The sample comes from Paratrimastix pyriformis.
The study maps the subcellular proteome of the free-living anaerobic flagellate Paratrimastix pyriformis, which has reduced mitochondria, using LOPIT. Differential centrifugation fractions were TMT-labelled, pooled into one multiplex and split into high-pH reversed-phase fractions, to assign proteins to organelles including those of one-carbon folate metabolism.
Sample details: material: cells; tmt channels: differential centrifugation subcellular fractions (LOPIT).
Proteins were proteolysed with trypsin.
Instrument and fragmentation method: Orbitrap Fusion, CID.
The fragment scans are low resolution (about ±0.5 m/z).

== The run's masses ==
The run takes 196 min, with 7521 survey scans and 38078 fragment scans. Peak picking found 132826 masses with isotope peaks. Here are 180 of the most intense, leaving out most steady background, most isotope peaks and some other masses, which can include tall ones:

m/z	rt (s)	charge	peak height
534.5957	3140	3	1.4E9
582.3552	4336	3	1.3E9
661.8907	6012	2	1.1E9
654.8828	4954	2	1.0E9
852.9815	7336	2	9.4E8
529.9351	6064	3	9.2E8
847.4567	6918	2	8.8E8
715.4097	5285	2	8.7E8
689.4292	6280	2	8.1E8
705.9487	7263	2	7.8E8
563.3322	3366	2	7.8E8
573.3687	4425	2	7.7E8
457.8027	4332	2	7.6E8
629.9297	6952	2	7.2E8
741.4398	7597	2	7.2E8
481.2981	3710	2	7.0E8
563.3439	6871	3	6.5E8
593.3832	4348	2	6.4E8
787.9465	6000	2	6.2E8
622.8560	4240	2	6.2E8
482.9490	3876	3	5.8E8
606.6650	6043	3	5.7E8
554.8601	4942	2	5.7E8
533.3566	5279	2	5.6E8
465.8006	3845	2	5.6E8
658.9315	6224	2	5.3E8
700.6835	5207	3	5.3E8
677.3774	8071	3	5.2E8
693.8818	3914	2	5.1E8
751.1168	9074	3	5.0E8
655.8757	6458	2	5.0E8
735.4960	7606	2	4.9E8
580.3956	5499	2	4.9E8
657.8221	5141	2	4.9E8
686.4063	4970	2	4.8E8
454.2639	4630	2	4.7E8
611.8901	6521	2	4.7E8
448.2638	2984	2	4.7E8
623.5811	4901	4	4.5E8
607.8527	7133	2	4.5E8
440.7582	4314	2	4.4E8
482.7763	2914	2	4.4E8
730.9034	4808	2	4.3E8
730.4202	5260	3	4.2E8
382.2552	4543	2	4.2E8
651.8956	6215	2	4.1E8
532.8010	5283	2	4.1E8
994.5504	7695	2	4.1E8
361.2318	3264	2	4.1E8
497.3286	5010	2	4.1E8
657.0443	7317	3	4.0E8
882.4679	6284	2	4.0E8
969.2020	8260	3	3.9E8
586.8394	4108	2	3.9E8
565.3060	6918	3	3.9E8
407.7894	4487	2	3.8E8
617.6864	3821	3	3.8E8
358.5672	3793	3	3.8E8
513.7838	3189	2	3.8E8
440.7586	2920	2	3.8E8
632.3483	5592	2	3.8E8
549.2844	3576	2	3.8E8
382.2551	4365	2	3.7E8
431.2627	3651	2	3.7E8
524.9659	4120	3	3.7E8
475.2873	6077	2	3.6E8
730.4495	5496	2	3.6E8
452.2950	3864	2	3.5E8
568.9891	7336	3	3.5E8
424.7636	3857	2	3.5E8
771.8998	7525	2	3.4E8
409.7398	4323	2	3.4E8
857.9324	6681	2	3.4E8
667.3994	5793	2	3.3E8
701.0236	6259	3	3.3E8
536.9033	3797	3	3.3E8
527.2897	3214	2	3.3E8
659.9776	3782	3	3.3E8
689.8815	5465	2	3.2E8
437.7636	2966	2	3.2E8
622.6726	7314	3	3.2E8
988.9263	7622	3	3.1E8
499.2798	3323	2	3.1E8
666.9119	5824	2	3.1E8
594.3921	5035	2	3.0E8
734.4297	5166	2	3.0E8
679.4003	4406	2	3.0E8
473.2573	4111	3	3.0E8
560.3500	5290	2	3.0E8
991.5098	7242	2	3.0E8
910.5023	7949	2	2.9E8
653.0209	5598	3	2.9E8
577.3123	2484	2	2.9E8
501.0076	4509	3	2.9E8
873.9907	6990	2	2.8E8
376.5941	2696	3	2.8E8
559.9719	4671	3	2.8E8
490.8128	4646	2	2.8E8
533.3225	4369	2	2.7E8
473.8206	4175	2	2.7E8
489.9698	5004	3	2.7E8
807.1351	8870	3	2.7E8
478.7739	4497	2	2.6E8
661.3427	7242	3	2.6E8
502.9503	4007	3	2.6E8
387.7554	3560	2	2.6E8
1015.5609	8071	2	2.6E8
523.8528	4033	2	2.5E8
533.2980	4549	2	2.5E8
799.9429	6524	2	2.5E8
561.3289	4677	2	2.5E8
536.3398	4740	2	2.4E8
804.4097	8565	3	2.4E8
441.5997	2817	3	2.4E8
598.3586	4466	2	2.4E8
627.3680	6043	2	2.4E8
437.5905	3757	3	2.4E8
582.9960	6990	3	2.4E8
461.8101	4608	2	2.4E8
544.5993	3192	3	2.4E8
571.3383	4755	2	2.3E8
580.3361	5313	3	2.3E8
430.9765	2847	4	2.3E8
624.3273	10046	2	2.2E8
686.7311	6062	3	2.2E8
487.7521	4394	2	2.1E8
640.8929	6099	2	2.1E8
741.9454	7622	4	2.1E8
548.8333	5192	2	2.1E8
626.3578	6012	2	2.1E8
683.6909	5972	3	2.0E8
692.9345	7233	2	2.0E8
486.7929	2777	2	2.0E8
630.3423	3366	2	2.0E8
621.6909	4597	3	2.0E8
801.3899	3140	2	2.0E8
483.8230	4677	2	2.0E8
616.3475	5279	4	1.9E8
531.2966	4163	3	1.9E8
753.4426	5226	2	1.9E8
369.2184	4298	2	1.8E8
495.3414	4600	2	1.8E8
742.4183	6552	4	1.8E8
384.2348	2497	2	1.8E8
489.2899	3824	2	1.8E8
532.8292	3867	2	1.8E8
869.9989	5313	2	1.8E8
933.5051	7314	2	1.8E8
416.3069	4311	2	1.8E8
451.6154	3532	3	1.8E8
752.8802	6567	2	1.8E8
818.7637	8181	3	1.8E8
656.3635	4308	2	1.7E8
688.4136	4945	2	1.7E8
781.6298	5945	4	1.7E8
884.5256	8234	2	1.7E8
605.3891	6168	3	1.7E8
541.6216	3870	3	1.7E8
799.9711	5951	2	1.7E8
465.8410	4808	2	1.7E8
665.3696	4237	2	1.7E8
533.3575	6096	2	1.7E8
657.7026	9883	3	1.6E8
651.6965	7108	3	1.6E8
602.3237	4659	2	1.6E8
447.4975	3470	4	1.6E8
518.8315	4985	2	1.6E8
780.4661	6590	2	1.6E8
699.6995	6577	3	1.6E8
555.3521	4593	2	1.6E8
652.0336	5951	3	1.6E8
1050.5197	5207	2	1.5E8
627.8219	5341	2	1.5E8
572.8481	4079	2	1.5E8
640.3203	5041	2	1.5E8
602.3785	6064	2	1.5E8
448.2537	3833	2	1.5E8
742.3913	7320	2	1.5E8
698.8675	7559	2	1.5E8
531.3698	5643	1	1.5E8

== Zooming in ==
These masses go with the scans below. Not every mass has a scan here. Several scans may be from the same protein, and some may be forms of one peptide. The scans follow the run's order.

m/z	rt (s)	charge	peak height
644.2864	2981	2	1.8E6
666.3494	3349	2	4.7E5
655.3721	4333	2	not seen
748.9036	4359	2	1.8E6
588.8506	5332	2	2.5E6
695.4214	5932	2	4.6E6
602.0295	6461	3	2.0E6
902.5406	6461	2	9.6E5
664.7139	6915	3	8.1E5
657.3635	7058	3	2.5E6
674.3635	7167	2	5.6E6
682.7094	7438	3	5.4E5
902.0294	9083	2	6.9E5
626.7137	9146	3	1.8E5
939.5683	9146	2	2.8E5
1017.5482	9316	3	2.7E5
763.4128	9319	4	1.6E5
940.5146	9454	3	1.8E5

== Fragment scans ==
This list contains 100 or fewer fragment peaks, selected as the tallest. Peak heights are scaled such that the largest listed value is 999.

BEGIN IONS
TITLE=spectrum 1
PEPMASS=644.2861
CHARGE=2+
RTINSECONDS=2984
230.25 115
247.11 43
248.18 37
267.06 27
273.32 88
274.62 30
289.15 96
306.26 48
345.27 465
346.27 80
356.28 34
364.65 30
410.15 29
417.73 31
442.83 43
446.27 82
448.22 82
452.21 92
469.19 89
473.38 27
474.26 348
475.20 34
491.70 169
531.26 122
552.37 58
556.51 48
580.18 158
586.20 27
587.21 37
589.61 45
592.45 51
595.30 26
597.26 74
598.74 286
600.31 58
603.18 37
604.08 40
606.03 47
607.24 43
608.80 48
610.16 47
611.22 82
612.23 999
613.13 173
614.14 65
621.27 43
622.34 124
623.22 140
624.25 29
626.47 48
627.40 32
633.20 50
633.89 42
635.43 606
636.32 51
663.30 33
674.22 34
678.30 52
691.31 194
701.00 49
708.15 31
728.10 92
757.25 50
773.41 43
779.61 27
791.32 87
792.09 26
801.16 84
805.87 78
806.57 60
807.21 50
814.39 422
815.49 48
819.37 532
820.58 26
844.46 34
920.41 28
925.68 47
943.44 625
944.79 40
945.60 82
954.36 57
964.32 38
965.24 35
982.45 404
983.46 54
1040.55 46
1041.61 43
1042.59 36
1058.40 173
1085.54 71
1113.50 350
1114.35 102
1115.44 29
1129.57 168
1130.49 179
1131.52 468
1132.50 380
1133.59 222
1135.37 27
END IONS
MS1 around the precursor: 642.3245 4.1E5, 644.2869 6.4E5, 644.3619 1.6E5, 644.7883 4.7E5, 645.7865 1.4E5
Suggested sequence: [TMT6plex]-DEGC[Carbamidomethyl]QYMR - high, 99%
From: RBR-type E3 ubiquitin transferase (PAPYR_625, A0ABQ8V0M3)
Interpreted peaks: 289.15 = y2-NH3+ | 306.26 = y2+ | 345.27 = b1+ | 446.27 = a2+ | 452.21 = y3-NH3+ | 469.19 = y3+ | 474.26 = b2+ | 475.20 = b2+ isotope | 531.26 = b3+ | 597.26 = y4+ | 635.43 = parent-H2O++ | 663.30 = a4+ | 691.31 = b4+ | 757.25 = y5+ | 814.39 = y6+ | 815.49 = y6+ isotope | 819.37 = b5+ | 943.44 = y7+ | 982.45 = b6+ | 983.46 = b6+ isotope | 1085.54 = a7+ | 1113.50 = b7+ | 1114.35 = b7+ isotope

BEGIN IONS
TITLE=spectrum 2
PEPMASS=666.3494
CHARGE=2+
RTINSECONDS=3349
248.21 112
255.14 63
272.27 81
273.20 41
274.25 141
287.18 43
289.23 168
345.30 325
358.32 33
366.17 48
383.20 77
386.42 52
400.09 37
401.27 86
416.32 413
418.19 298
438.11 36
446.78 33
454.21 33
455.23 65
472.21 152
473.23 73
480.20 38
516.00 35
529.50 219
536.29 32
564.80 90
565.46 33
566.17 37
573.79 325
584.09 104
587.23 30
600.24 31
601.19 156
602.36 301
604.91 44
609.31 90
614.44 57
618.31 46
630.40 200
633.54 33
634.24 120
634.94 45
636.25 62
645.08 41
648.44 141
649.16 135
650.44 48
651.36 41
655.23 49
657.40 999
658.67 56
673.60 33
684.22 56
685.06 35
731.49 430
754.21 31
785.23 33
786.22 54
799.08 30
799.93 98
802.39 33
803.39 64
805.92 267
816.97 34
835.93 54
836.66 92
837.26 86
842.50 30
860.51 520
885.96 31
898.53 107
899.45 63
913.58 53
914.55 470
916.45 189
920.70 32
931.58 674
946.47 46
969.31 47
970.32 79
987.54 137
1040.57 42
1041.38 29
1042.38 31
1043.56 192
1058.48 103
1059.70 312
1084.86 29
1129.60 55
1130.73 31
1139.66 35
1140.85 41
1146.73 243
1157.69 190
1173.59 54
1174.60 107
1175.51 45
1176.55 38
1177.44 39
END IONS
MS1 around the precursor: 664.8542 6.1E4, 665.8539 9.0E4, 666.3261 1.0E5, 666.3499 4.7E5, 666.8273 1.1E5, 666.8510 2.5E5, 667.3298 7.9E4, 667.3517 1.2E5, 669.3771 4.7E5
Suggested sequence: NASQAETTLAAVR - high, 99%
From: Prefoldin subunit 3 (PAPYR_6203, A0ABQ8UH28)
Interpreted peaks: 255.14 = b3-H2O+ | 273.20 = b3+ | 274.25 = y2+ | 345.30 = y3+ | 383.20 = b4-H2O+ | 401.27 = b4+ | 416.32 = y4+ | 454.21 = b5-H2O+ | 455.23 = b5-NH3+ | 472.21 = b5+ | 529.50 = y5+ | 573.79 = y11++ | 601.19 = b6+ | 609.31 = y12++ | 630.40 = y6+ | 657.40 = parent-H2O++ | 731.49 = y7+ | 803.39 = b8+ | 842.50 = y8-H2O+ | 860.51 = y8+ | 898.53 = b9-H2O+ | 913.58 = y9-H2O+ | 914.55 = y9-NH3+ | 916.45 = b9+ | 931.58 = y9+ | 987.54 = b10+ | 1040.57 = b11-H2O+ | 1041.38 = b11-H2O+ isotope | 1058.48 = b11+ | 1059.70 = y10+ | 1139.66 = b12-H2O+ | 1146.73 = y11+ | 1157.69 = b12+

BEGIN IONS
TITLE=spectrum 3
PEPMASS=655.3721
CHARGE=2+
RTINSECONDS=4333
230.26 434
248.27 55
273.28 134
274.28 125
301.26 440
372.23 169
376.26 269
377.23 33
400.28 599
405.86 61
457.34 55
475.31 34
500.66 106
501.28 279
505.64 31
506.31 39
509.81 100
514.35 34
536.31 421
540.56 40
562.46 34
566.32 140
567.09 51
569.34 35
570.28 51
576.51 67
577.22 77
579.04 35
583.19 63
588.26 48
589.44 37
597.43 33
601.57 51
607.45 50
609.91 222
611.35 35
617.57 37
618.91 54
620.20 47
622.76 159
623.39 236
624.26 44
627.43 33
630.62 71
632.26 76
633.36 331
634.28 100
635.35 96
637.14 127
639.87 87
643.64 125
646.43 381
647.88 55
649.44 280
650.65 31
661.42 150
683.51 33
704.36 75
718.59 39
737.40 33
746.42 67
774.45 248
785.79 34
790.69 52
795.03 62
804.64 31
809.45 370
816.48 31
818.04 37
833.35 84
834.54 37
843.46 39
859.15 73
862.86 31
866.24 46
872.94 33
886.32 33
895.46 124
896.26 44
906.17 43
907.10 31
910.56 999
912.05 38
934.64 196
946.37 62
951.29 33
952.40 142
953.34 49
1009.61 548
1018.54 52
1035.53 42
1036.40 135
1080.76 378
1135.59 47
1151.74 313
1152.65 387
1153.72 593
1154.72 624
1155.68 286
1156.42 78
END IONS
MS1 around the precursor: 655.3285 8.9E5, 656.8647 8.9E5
Suggested sequence: [TMT6plex]-AVTC[Carbamidomethyl]LC[Carbamidomethyl]K[TMT6plex] - high, 99%
From: RBR-type E3 ubiquitin transferase (PAPYR_625, A0ABQ8V0M3)
Interpreted peaks: 273.28 = a1+ | 301.26 = b1+ | 372.23 = a2+ | 376.26 = y1+ | 377.23 = y1+ isotope | 400.28 = b2+ | 501.28 = b3+ | 536.31 = y2+ | 646.43 = parent-H2O++ | 649.44 = y3+ | 661.42 = b4+ | 774.45 = b5+ | 809.45 = y4+ | 910.56 = y5+ | 934.64 = b6+ | 1009.61 = y6+

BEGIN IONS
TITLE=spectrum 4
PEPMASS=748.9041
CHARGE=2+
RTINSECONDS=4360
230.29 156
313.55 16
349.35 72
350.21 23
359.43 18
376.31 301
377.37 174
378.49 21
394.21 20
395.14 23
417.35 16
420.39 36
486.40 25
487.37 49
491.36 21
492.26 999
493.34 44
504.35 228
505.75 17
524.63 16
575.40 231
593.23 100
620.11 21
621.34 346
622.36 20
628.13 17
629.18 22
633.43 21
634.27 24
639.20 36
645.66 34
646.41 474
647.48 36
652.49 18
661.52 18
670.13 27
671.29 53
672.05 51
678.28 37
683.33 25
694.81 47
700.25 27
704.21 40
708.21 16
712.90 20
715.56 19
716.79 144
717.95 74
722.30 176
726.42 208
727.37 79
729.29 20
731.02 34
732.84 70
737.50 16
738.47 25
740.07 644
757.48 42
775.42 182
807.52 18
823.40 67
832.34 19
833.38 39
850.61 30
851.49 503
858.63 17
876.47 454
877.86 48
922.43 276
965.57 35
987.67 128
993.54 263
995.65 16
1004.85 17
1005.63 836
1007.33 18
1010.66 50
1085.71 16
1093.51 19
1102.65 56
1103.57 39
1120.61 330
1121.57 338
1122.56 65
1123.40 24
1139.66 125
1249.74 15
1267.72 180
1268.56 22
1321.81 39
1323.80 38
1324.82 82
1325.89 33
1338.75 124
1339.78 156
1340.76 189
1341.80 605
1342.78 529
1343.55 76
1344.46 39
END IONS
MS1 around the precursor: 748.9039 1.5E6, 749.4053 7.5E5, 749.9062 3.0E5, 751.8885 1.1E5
Suggested sequence: [TMT6plex]-FDETEAAQK[TMT6plex] - high, 99%
From: RNA helicase (PAPYR_739, A0ABQ8UYT1)
Interpreted peaks: 349.35 = a1+ | 376.31 = y1+ | 486.40 = y2-H2O+ | 487.37 = y2-NH3+ | 492.26 = b2+ | 493.34 = b2+ isotope | 504.35 = y2+ | 575.40 = y3+ | 593.23 = a3+ | 621.34 = b3+ | 622.36 = b3+ isotope | 646.41 = y4+ | 647.48 = y4+ isotope | 722.30 = b4+ | 740.07 = parent-H2O++ | 757.48 = y5-H2O+ | 775.42 = y5+ | 823.40 = a5+ | 833.38 = b5-H2O+ | 851.49 = b5+ | 876.47 = y6+ | 922.43 = b6+ | 993.54 = b7+ | 1005.63 = y7+ | 1102.65 = y8-H2O+ | 1120.61 = y8+ | 1121.57 = b8+ | 1122.56 = b8+ isotope

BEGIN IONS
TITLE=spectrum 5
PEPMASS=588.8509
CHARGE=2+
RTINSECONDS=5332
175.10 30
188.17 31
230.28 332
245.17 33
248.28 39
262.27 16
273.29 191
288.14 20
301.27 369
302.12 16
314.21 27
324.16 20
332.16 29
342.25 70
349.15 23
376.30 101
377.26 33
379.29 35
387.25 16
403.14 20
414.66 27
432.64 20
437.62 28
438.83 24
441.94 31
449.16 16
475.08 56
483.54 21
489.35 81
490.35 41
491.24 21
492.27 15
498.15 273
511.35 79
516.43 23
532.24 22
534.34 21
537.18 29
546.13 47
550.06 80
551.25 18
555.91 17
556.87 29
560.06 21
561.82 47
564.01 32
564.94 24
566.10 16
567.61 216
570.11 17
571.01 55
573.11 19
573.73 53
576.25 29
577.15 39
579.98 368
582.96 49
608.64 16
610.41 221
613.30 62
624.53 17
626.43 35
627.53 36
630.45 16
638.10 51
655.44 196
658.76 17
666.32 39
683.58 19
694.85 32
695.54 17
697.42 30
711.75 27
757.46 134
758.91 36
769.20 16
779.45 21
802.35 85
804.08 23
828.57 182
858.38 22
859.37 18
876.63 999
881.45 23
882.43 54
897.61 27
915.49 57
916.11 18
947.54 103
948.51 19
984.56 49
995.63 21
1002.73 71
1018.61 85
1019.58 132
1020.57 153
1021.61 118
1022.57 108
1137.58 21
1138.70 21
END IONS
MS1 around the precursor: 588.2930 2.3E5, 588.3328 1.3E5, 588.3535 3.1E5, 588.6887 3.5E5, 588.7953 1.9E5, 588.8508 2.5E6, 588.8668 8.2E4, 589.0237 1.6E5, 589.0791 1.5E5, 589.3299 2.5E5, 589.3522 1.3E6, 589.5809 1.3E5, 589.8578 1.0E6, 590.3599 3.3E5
Suggested sequence: [TMT6plex]-APLVFASSR - high, 99%
From: Septum-promoting GTP-binding protein 1 (PAPYR_1248, A0ABQ8UVF3)
Interpreted peaks: 175.10 = y1+ | 245.17 = y2-NH3+ | 273.29 = a1+ | 301.27 = b1+ | 332.16 = y3-NH3+ | 349.15 = y3+ | 483.54 = a3+ | 511.35 = b3+ | 567.61 = y5+ | 579.98 = parent-H2O++ | 610.41 = b4+ | 666.32 = y6+ | 757.46 = b5+ | 779.45 = y7+ | 828.57 = b6+ | 876.63 = y8+ | 897.61 = b7-H2O+ | 915.49 = b7+ | 984.56 = b8-H2O+ | 1002.73 = b8+

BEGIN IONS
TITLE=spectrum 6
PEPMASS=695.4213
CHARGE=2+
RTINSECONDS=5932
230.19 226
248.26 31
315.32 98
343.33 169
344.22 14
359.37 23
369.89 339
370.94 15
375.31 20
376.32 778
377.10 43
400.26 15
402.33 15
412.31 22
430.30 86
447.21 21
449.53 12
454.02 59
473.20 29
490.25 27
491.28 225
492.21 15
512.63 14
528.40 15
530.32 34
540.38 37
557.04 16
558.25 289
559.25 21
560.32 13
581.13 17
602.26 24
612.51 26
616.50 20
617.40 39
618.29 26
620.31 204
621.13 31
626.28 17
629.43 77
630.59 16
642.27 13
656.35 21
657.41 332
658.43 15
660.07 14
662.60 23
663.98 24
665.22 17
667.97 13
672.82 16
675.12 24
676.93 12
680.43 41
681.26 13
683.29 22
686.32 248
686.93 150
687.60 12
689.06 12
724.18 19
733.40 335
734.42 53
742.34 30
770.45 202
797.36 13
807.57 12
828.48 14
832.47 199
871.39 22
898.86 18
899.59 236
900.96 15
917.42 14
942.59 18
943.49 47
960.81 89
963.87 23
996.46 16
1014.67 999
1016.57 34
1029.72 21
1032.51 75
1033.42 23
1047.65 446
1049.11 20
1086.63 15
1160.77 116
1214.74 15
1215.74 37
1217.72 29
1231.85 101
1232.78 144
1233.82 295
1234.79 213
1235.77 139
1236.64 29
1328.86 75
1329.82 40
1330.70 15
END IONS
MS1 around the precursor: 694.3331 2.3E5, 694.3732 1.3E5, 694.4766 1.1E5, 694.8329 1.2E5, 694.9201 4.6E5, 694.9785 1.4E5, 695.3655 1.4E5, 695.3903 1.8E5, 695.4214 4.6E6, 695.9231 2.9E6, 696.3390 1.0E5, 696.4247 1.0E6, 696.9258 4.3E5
Suggested sequence: [TMT6plex]-LSQVLEDK[TMT6plex] - high, 99%
From: RBR-type E3 ubiquitin transferase (PAPYR_625, A0ABQ8V0M3)
Interpreted peaks: 315.32 = a1+ | 343.33 = b1+ | 376.32 = y1+ | 412.31 = b2-H2O+ | 430.30 = b2+ | 473.20 = y2-H2O+ | 491.28 = y2+ | 492.21 = y2+ isotope | 530.32 = a3+ | 540.38 = b3-H2O+ | 558.25 = b3+ | 559.25 = b3+ isotope | 602.26 = y3-H2O+ | 620.31 = y3+ | 621.13 = y3+ isotope | 629.43 = a4+ | 657.41 = b4+ | 658.43 = b4+ isotope | 686.32 = parent-H2O++ | 733.40 = y4+ | 734.42 = y4+ isotope | 770.45 = b5+ | 832.47 = y5+ | 899.59 = b6+ | 943.49 = y6-NH3+ | 1014.67 = b7+ | 1029.72 = y7-H2O+ | 1047.65 = y7+

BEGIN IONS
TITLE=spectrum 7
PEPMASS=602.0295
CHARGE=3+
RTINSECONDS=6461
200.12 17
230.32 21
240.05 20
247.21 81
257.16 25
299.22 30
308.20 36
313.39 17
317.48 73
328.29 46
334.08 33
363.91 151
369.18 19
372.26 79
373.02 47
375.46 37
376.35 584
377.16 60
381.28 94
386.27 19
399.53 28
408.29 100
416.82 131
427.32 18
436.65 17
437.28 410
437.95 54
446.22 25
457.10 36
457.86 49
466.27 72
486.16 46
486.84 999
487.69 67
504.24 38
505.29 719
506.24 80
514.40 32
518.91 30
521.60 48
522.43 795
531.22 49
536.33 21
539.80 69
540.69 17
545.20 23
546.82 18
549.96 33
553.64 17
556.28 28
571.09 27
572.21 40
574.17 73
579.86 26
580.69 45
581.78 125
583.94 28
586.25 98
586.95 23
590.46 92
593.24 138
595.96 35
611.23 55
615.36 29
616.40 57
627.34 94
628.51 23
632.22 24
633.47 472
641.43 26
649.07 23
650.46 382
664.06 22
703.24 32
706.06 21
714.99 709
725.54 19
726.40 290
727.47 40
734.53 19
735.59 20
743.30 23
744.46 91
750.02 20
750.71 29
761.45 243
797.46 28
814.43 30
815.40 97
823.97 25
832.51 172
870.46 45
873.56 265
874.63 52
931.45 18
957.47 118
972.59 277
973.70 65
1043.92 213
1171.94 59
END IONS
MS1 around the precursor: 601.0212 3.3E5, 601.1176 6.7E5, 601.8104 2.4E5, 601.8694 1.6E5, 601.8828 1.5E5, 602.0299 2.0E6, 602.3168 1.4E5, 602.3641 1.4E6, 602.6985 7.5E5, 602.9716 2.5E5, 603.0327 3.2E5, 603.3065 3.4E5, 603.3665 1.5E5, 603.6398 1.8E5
Suggested sequence: [TMT6plex]-GQVIVFVAQQEK[TMT6plex] - high, 99%
From: RNA helicase (PAPYR_739, A0ABQ8UYT1)
Interpreted peaks: 363.91 = b5++ | 376.35 = y1+ | 377.16 = y1+ isotope | 381.28 = y4++ | 416.82 = y5++ | 437.28 = b6++ | 466.27 = y6++ | 486.84 = b7++ | 505.29 = y2+ | 506.24 = y2+ isotope | 514.40 = b3+ | 522.43 = b8++ | 539.80 = y7++ | 586.25 = b9++ | 615.36 = y3-H2O+ | 616.40 = y3-NH3+ | 627.34 = b4+ | 628.51 = b4+ isotope | 633.47 = y3+ | 650.46 = b10++ | 714.99 = b11++ | 726.40 = b5+ | 727.47 = b5+ isotope | 744.46 = y4-NH3+ | 761.45 = y4+ | 814.43 = y5-H2O+ | 815.40 = y5-NH3+ | 832.51 = y5+ | 873.56 = b6+ | 874.63 = b6+ isotope | 972.59 = b7+ | 973.70 = b7+ isotope

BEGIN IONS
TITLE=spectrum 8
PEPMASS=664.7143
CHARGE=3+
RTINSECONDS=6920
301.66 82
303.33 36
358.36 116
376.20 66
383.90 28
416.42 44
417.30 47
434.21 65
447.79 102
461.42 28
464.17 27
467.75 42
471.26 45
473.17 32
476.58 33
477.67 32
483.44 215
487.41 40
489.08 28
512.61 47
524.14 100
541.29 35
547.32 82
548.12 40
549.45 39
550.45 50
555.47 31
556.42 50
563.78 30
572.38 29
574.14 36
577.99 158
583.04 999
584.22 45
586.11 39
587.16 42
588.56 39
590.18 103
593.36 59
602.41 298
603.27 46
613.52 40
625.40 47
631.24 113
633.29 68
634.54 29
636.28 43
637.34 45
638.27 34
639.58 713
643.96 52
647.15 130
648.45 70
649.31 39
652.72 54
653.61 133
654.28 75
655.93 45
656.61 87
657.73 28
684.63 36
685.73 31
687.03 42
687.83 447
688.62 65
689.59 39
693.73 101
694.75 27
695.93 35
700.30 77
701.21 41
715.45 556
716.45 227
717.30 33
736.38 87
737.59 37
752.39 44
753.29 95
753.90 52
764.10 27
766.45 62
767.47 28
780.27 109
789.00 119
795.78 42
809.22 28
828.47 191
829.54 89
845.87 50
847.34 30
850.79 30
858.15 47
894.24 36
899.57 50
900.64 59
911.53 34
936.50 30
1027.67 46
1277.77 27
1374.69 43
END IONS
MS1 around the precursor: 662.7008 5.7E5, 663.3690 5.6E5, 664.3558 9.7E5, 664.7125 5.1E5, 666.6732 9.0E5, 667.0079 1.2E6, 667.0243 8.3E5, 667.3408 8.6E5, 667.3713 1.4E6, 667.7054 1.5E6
Suggested sequence: [TMT6plex]-QPTPIQAQAIPAIMAGR - high, 99%
From: RNA helicase (PAPYR_739, A0ABQ8UYT1)
Interpreted peaks: 303.33 = y3+ | 358.36 = b1+ | 434.21 = y4+ | 447.79 = b6++ | 483.44 = b7++ | 547.32 = y5+ | 548.12 = y5+ isotope | 556.42 = b3+ | 583.04 = b9++ | 639.58 = b10++ | 653.61 = b4+ | 687.83 = b11++ | 715.45 = y7+ | 716.45 = y7+ isotope | 766.45 = b5+ | 767.47 = b5+ isotope | 780.27 = b13++ | 828.47 = y8+ | 829.54 = y8+ isotope | 899.57 = y9+ | 1027.67 = y10+ | 1277.77 = b10+ | 1374.69 = b11+

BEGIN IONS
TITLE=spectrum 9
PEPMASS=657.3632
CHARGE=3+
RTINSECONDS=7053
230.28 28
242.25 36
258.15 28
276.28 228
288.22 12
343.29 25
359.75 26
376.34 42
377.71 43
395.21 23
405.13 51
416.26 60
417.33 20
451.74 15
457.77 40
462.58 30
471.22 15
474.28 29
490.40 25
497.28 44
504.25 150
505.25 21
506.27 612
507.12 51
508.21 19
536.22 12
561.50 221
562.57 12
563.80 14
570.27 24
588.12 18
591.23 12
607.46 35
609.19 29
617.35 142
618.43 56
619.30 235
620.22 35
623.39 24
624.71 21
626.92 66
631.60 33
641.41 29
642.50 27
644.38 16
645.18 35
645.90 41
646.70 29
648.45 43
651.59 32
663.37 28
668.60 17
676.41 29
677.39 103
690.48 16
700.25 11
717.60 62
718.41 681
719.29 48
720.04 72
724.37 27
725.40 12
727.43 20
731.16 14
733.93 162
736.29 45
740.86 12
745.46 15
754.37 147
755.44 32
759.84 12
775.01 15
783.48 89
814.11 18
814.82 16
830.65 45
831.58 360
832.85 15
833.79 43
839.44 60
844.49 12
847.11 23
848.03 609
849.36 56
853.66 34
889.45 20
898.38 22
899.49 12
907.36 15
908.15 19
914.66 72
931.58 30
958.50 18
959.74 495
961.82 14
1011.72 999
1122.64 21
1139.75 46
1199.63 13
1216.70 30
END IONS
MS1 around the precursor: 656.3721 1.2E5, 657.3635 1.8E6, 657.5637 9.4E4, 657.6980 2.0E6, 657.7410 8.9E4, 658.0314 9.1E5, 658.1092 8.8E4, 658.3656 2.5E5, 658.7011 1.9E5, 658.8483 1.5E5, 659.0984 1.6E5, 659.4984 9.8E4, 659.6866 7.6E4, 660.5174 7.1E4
Suggested sequence: [TMT6plex]-IFEVLQPC[Carbamidomethyl]HIVETR - high, 99%
From: RBR-type E3 ubiquitin transferase (PAPYR_625, A0ABQ8V0M3)
Interpreted peaks: 258.15 = y2-H2O+ | 276.28 = y2+ | 343.29 = b1+ | 405.13 = y3+ | 457.77 = y7++ | 490.40 = b2+ | 504.25 = y4+ | 505.25 = y4+ isotope | 506.27 = y8++ | 561.50 = y9-H2O++ | 570.27 = y9++ | 617.35 = y5+ | 618.43 = y5+ isotope | 619.30 = b3+ | 620.22 = b3+ isotope | 626.92 = y10++ | 676.41 = y11++ | 677.39 = b9++ | 718.41 = b4+ | 719.29 = b4+ isotope | 733.93 = b10++ | 754.37 = y6+ | 755.44 = y6+ isotope | 783.48 = b11++ | 831.58 = b5+ | 848.03 = b12++ | 959.74 = b6+ | 1011.72 = y8+ | 1216.70 = b8+

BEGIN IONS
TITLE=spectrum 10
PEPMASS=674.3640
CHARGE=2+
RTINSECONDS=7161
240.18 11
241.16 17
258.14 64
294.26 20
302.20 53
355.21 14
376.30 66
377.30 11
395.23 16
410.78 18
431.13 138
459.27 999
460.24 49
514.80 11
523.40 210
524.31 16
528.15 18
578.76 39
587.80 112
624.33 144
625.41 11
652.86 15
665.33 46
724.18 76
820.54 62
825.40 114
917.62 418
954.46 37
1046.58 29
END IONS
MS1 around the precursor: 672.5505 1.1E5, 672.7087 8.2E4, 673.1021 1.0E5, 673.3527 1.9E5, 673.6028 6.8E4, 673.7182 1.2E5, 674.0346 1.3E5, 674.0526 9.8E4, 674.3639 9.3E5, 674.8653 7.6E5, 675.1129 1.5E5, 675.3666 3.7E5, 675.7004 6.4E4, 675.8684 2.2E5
Suggested sequence: [Acetyl]-MQEPPVTFK[TMT6plex] - high, 99%
From: Septum-promoting GTP-binding protein 1 (PAPYR_1248, A0ABQ8UVF3)
Interpreted peaks: 302.20 = b2+ | 376.30 = y1+ | 377.30 = y1+ isotope | 431.13 = b3+ | 459.27 = y6++ | 523.40 = y2+ | 524.31 = y2+ isotope | 578.76 = y8-H2O++ | 587.80 = y8++ | 624.33 = y3+ | 665.33 = parent-H2O++ | 820.54 = y5+ | 825.40 = b7+ | 917.62 = y6+ | 954.46 = b8-H2O+ | 1046.58 = y7+

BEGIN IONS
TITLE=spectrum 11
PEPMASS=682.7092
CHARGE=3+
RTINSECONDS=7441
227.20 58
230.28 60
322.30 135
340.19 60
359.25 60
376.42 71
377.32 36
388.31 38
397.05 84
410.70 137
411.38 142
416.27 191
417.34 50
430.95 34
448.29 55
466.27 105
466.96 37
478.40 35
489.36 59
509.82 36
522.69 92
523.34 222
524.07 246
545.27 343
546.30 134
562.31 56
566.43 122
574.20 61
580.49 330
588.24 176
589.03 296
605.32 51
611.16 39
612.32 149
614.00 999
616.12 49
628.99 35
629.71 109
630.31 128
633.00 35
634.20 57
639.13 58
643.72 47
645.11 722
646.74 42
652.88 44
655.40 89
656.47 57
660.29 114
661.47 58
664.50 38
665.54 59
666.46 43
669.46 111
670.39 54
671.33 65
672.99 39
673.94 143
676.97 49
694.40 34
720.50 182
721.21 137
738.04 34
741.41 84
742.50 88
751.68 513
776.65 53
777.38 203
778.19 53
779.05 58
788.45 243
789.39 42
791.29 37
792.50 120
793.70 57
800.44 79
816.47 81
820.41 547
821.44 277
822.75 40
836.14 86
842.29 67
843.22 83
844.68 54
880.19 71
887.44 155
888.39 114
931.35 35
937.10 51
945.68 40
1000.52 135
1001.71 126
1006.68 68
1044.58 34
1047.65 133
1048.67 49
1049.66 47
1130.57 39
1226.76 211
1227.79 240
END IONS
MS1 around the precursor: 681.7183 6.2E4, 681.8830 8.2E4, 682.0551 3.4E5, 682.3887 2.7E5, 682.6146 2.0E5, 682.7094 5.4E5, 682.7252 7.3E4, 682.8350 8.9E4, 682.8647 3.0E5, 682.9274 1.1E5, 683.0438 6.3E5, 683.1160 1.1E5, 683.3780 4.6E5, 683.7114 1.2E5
Suggested sequence: [TMT6plex]-WPVAHPELVQDWALR - high, 98%
From: Non-specific serine/threonine protein kinase (PAPYR_3145, A0ABQ8UMX0)
Interpreted peaks: 359.25 = y3+ | 388.31 = a1+ | 410.70 = b5++ | 416.27 = b1+ | 417.34 = b1+ isotope | 524.07 = b7++ | 545.27 = y4+ | 546.30 = y4+ isotope | 580.49 = b8++ | 612.32 = b3+ | 614.00 = y10++ | 630.31 = b9++ | 655.40 = a4+ | 660.29 = y5+ | 661.47 = y5+ isotope | 742.50 = b11-H2O++ | 751.68 = b11++ | 788.45 = y6+ | 789.39 = y6+ isotope | 820.41 = b5+ | 821.44 = b5+ isotope | 887.44 = y7+ | 888.39 = y7+ isotope | 1000.52 = y8+ | 1226.76 = y10+

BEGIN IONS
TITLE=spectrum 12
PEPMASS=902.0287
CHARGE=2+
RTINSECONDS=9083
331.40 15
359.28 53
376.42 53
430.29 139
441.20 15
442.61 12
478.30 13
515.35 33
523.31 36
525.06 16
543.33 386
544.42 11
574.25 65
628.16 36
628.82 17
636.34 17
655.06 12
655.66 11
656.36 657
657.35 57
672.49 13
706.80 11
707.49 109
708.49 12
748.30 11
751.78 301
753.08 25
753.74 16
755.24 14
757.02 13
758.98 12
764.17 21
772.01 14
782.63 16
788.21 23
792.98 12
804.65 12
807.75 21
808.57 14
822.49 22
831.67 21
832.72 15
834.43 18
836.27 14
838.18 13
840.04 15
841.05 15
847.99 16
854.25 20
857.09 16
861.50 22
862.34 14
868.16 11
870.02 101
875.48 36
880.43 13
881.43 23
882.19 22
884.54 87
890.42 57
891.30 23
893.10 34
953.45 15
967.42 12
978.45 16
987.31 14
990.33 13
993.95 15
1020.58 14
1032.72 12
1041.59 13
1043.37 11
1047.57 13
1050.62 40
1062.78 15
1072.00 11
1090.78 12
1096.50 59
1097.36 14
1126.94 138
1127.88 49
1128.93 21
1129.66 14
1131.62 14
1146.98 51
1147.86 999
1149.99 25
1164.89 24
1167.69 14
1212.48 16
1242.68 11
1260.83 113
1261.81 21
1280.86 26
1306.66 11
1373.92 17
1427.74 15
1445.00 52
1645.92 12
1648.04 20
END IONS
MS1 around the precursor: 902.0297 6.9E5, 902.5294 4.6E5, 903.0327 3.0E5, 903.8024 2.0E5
Suggested sequence: [TMT6plex]-EALLPPMDALFK[TMT6plex] - high, 99%
From: Non-specific serine/threonine protein kinase (PAPYR_3145, A0ABQ8UMX0)
Interpreted peaks: 376.42 = y1+ | 430.29 = b2+ | 515.35 = a3+ | 523.31 = y2+ | 543.33 = b3+ | 544.42 = b3+ isotope | 656.36 = b4+ | 657.35 = b4+ isotope | 707.49 = y4+ | 708.49 = y4+ isotope | 822.49 = y5+ | 893.10 = parent-H2O++ | 1050.62 = y7+ | 1096.50 = b8+ | 1097.36 = b8+ isotope | 1147.86 = y8+ | 1260.83 = y9+ | 1261.81 = y9+ isotope | 1280.86 = b10+ | 1445.00 = y11+

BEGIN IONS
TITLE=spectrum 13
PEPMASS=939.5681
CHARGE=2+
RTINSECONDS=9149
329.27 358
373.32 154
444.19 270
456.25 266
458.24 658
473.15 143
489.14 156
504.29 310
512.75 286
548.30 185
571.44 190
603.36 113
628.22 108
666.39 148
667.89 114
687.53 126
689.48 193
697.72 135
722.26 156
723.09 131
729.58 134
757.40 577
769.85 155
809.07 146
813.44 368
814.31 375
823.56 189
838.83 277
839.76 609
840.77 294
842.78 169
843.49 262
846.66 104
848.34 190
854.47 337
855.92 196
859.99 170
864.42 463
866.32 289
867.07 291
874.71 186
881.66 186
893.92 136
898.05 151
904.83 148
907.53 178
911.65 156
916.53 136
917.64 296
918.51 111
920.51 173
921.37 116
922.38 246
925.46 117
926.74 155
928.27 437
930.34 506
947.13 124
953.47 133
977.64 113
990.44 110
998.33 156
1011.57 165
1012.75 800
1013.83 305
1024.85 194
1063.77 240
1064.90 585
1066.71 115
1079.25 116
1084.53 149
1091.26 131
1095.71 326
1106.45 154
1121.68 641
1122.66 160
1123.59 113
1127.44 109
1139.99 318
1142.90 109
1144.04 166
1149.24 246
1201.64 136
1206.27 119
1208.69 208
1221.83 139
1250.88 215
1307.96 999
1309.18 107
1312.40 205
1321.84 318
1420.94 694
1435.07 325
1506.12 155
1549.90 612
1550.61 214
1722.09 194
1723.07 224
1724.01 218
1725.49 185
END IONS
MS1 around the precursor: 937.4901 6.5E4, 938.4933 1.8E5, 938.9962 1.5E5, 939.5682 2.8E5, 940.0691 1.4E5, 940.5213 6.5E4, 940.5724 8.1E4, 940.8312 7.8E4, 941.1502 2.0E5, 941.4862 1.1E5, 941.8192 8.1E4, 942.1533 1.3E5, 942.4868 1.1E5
Suggested sequence: [TMT6plex]-VELGEGPIALIIAPTR - high, 99%
From: RNA helicase (PAPYR_739, A0ABQ8UYT1)
Interpreted peaks: 329.27 = b1+ | 373.32 = y3+ | 444.19 = y4+ | 458.24 = b2+ | 571.44 = b3+ | 628.22 = b4+ | 729.58 = a5+ | 757.40 = b5+ | 814.31 = b6+ | 854.47 = y8+ | 911.65 = b7+ | 930.34 = parent-H2O++ | 1064.90 = y10+ | 1095.71 = b9+ | 1121.68 = y11+ | 1122.66 = y11+ isotope | 1208.69 = b10+ | 1250.88 = y12+ | 1307.96 = y13+ | 1321.84 = b11+ | 1420.94 = y14+ | 1435.07 = b12+ | 1506.12 = b13+ | 1549.90 = y15+

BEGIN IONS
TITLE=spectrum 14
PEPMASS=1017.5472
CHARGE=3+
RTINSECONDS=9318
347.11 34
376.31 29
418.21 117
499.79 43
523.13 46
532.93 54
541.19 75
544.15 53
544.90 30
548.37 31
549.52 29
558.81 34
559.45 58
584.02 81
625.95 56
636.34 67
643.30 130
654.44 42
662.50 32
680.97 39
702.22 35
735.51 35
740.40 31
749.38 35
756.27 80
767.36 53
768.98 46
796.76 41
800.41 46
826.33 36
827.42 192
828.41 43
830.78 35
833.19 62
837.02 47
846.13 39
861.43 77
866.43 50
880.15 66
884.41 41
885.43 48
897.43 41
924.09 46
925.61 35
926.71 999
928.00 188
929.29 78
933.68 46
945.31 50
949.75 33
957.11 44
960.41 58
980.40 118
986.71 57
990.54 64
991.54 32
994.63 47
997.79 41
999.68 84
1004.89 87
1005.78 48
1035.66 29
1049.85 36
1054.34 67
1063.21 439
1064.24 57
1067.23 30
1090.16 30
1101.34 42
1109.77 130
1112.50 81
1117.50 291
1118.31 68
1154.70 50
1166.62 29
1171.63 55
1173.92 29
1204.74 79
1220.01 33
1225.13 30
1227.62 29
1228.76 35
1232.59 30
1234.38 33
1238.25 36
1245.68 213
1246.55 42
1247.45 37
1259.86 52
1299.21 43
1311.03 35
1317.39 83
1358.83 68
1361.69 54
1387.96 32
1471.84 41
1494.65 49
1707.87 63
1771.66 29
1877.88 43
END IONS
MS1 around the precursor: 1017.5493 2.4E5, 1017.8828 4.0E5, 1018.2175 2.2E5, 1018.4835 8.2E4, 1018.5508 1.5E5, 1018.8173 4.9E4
Suggested sequence: [TMT6plex]-VTNVLAVPPSTASLLLQHFNWDENR - high, 99%
From: RBR-type E3 ubiquitin transferase (PAPYR_625, A0ABQ8V0M3)
Interpreted peaks: 418.21 = y3+ | 643.30 = b4+ | 827.42 = b6+ or y13-H2O++ | 926.71 = b7+ | 980.40 = y7+ | 1063.21 = y18++ | 1109.77 = b19++ | 1112.50 = y19++ | 1117.50 = y8+ | 1118.31 = y8+ isotope | 1166.62 = b20++ | 1204.74 = y21++ | 1227.62 = y9-H2O+ | 1245.68 = y9+ | 1246.55 = y9+ isotope | 1259.86 = b21++ | 1317.39 = b22++ | 1471.84 = y11+

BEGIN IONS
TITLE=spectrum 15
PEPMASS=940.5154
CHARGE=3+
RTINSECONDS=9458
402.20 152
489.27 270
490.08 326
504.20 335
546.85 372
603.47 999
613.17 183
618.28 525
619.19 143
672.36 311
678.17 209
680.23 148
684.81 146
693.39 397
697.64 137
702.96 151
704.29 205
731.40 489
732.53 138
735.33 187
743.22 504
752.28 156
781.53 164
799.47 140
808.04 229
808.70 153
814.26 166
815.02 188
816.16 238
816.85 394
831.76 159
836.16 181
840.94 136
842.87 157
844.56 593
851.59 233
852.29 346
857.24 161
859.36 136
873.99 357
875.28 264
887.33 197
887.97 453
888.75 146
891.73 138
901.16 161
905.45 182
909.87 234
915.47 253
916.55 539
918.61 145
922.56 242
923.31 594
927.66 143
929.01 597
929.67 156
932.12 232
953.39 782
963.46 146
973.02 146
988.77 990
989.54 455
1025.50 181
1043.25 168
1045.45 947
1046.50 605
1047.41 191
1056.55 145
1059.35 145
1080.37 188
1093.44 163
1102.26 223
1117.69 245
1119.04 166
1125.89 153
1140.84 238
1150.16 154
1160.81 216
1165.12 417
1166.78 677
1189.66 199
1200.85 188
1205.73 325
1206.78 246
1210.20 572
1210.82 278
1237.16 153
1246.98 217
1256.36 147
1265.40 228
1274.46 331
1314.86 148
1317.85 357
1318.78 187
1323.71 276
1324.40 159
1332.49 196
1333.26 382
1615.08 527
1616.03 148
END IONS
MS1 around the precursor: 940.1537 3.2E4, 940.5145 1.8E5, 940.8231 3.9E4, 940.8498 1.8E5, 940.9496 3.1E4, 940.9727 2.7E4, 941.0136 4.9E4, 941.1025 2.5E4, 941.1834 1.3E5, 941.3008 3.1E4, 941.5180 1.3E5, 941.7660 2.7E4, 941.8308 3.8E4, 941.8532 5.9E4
Suggested sequence: [TMT6plex]-VVIHNDANLPTVEAAMALLESQVR - high, 99%
From: Phosphopantetheine adenylyltransferase/dephospho-CoA kinase (PAPYR_779, A0ABQ8UV58)
Interpreted peaks: 402.20 = y3+ | 489.27 = y4+ | 490.08 = b7++ | 546.85 = b8++ | 603.47 = b9++ | 618.28 = y5+ | 619.19 = y5+ isotope | 731.40 = y6+ | 732.53 = y6+ isotope | 752.28 = b12++ | 816.85 = b13++ | 844.56 = y7+ | 852.29 = b14++ | 887.97 = b15++ | 915.47 = y8+ | 953.39 = b16++ | 988.77 = b17++ | 1045.45 = b18++ | 1117.69 = y10+ | 1200.85 = b21-H2O++ | 1205.73 = b9+ | 1206.78 = b9+ isotope | 1317.85 = y12+ | 1318.78 = y12+ isotope | 1323.71 = b23++ | 1615.08 = y15+ | 1616.03 = y15+ isotope

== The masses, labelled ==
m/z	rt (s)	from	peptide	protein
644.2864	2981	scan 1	[TMT6plex]-DEGC[Carbamidomethyl]QYMR	RBR-type E3 ubiquitin transferase (A0ABQ8V0M3)
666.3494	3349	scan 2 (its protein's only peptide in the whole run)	NASQAETTLAAVR	Prefoldin subunit 3 (A0ABQ8UH28) (rests on one peptide)
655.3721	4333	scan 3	[TMT6plex]-AVTC[Carbamidomethyl]LC[Carbamidomethyl]K[TMT6plex]	RBR-type E3 ubiquitin transferase (A0ABQ8V0M3)
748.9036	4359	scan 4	[TMT6plex]-FDETEAAQK[TMT6plex]	RNA helicase (A0ABQ8UYT1)
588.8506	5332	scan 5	[TMT6plex]-APLVFASSR	Septum-promoting GTP-binding protein 1 (A0ABQ8UVF3)
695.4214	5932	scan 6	[TMT6plex]-LSQVLEDK[TMT6plex]	RBR-type E3 ubiquitin transferase (A0ABQ8V0M3)
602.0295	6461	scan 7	[TMT6plex]-GQVIVFVAQQEK[TMT6plex]	RNA helicase (A0ABQ8UYT1)
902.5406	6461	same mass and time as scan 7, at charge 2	[TMT6plex]-GQVIVFVAQQEK[TMT6plex]	RNA helicase (A0ABQ8UYT1)
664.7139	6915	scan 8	[TMT6plex]-QPTPIQAQAIPAIMAGR	RNA helicase (A0ABQ8UYT1)
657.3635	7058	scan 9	[TMT6plex]-IFEVLQPC[Carbamidomethyl]HIVETR	RBR-type E3 ubiquitin transferase (A0ABQ8V0M3)
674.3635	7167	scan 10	[Acetyl]-MQEPPVTFK[TMT6plex]	Septum-promoting GTP-binding protein 1 (A0ABQ8UVF3)
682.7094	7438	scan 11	[TMT6plex]-WPVAHPELVQDWALR	Non-specific serine/threonine protein kinase (A0ABQ8UMX0)
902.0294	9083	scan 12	[TMT6plex]-EALLPPMDALFK[TMT6plex]	Non-specific serine/threonine protein kinase (A0ABQ8UMX0)
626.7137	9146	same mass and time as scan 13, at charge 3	[TMT6plex]-VELGEGPIALIIAPTR	RNA helicase (A0ABQ8UYT1)
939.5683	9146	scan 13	[TMT6plex]-VELGEGPIALIIAPTR	RNA helicase (A0ABQ8UYT1)
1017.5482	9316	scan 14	[TMT6plex]-VTNVLAVPPSTASLLLQHFNWDENR	RBR-type E3 ubiquitin transferase (A0ABQ8V0M3)
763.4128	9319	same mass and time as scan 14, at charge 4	[TMT6plex]-VTNVLAVPPSTASLLLQHFNWDENR	RBR-type E3 ubiquitin transferase (A0ABQ8V0M3)
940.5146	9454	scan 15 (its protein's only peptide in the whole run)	[TMT6plex]-VVIHNDANLPTVEAAMALLESQVR	Phosphopantetheine adenylyltransferase/dephospho-CoA kinase (A0ABQ8UV58) (rests on one peptide)

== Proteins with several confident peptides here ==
- Scans 1, 3, 6, 9 and 14: 5 peptides of RBR-type E3 ubiquitin transferase (PAPYR_625, A0ABQ8V0M3). These scans cover residues 100-113, 120-144, 290-296, 350-357 and 490-497 of its 589 residues.
- Scans 4, 7, 8 and 13: 4 peptides of RNA helicase (PAPYR_739, A0ABQ8UYT1). These scans cover residues 326-342, 372-387, 550-561 and 709-717 of its 1116 residues.
- Scans 5 and 10: 2 peptides of Septum-promoting GTP-binding protein 1 (PAPYR_1248, A0ABQ8UVF3). These scans cover residues 1-9 and 148-156 of its 907 residues.
- Scans 11 and 12: 2 peptides of Non-specific serine/threonine protein kinase (PAPYR_3145, A0ABQ8UMX0). These scans cover residues 1434-1448 and 2093-2104 of its 2381 residues.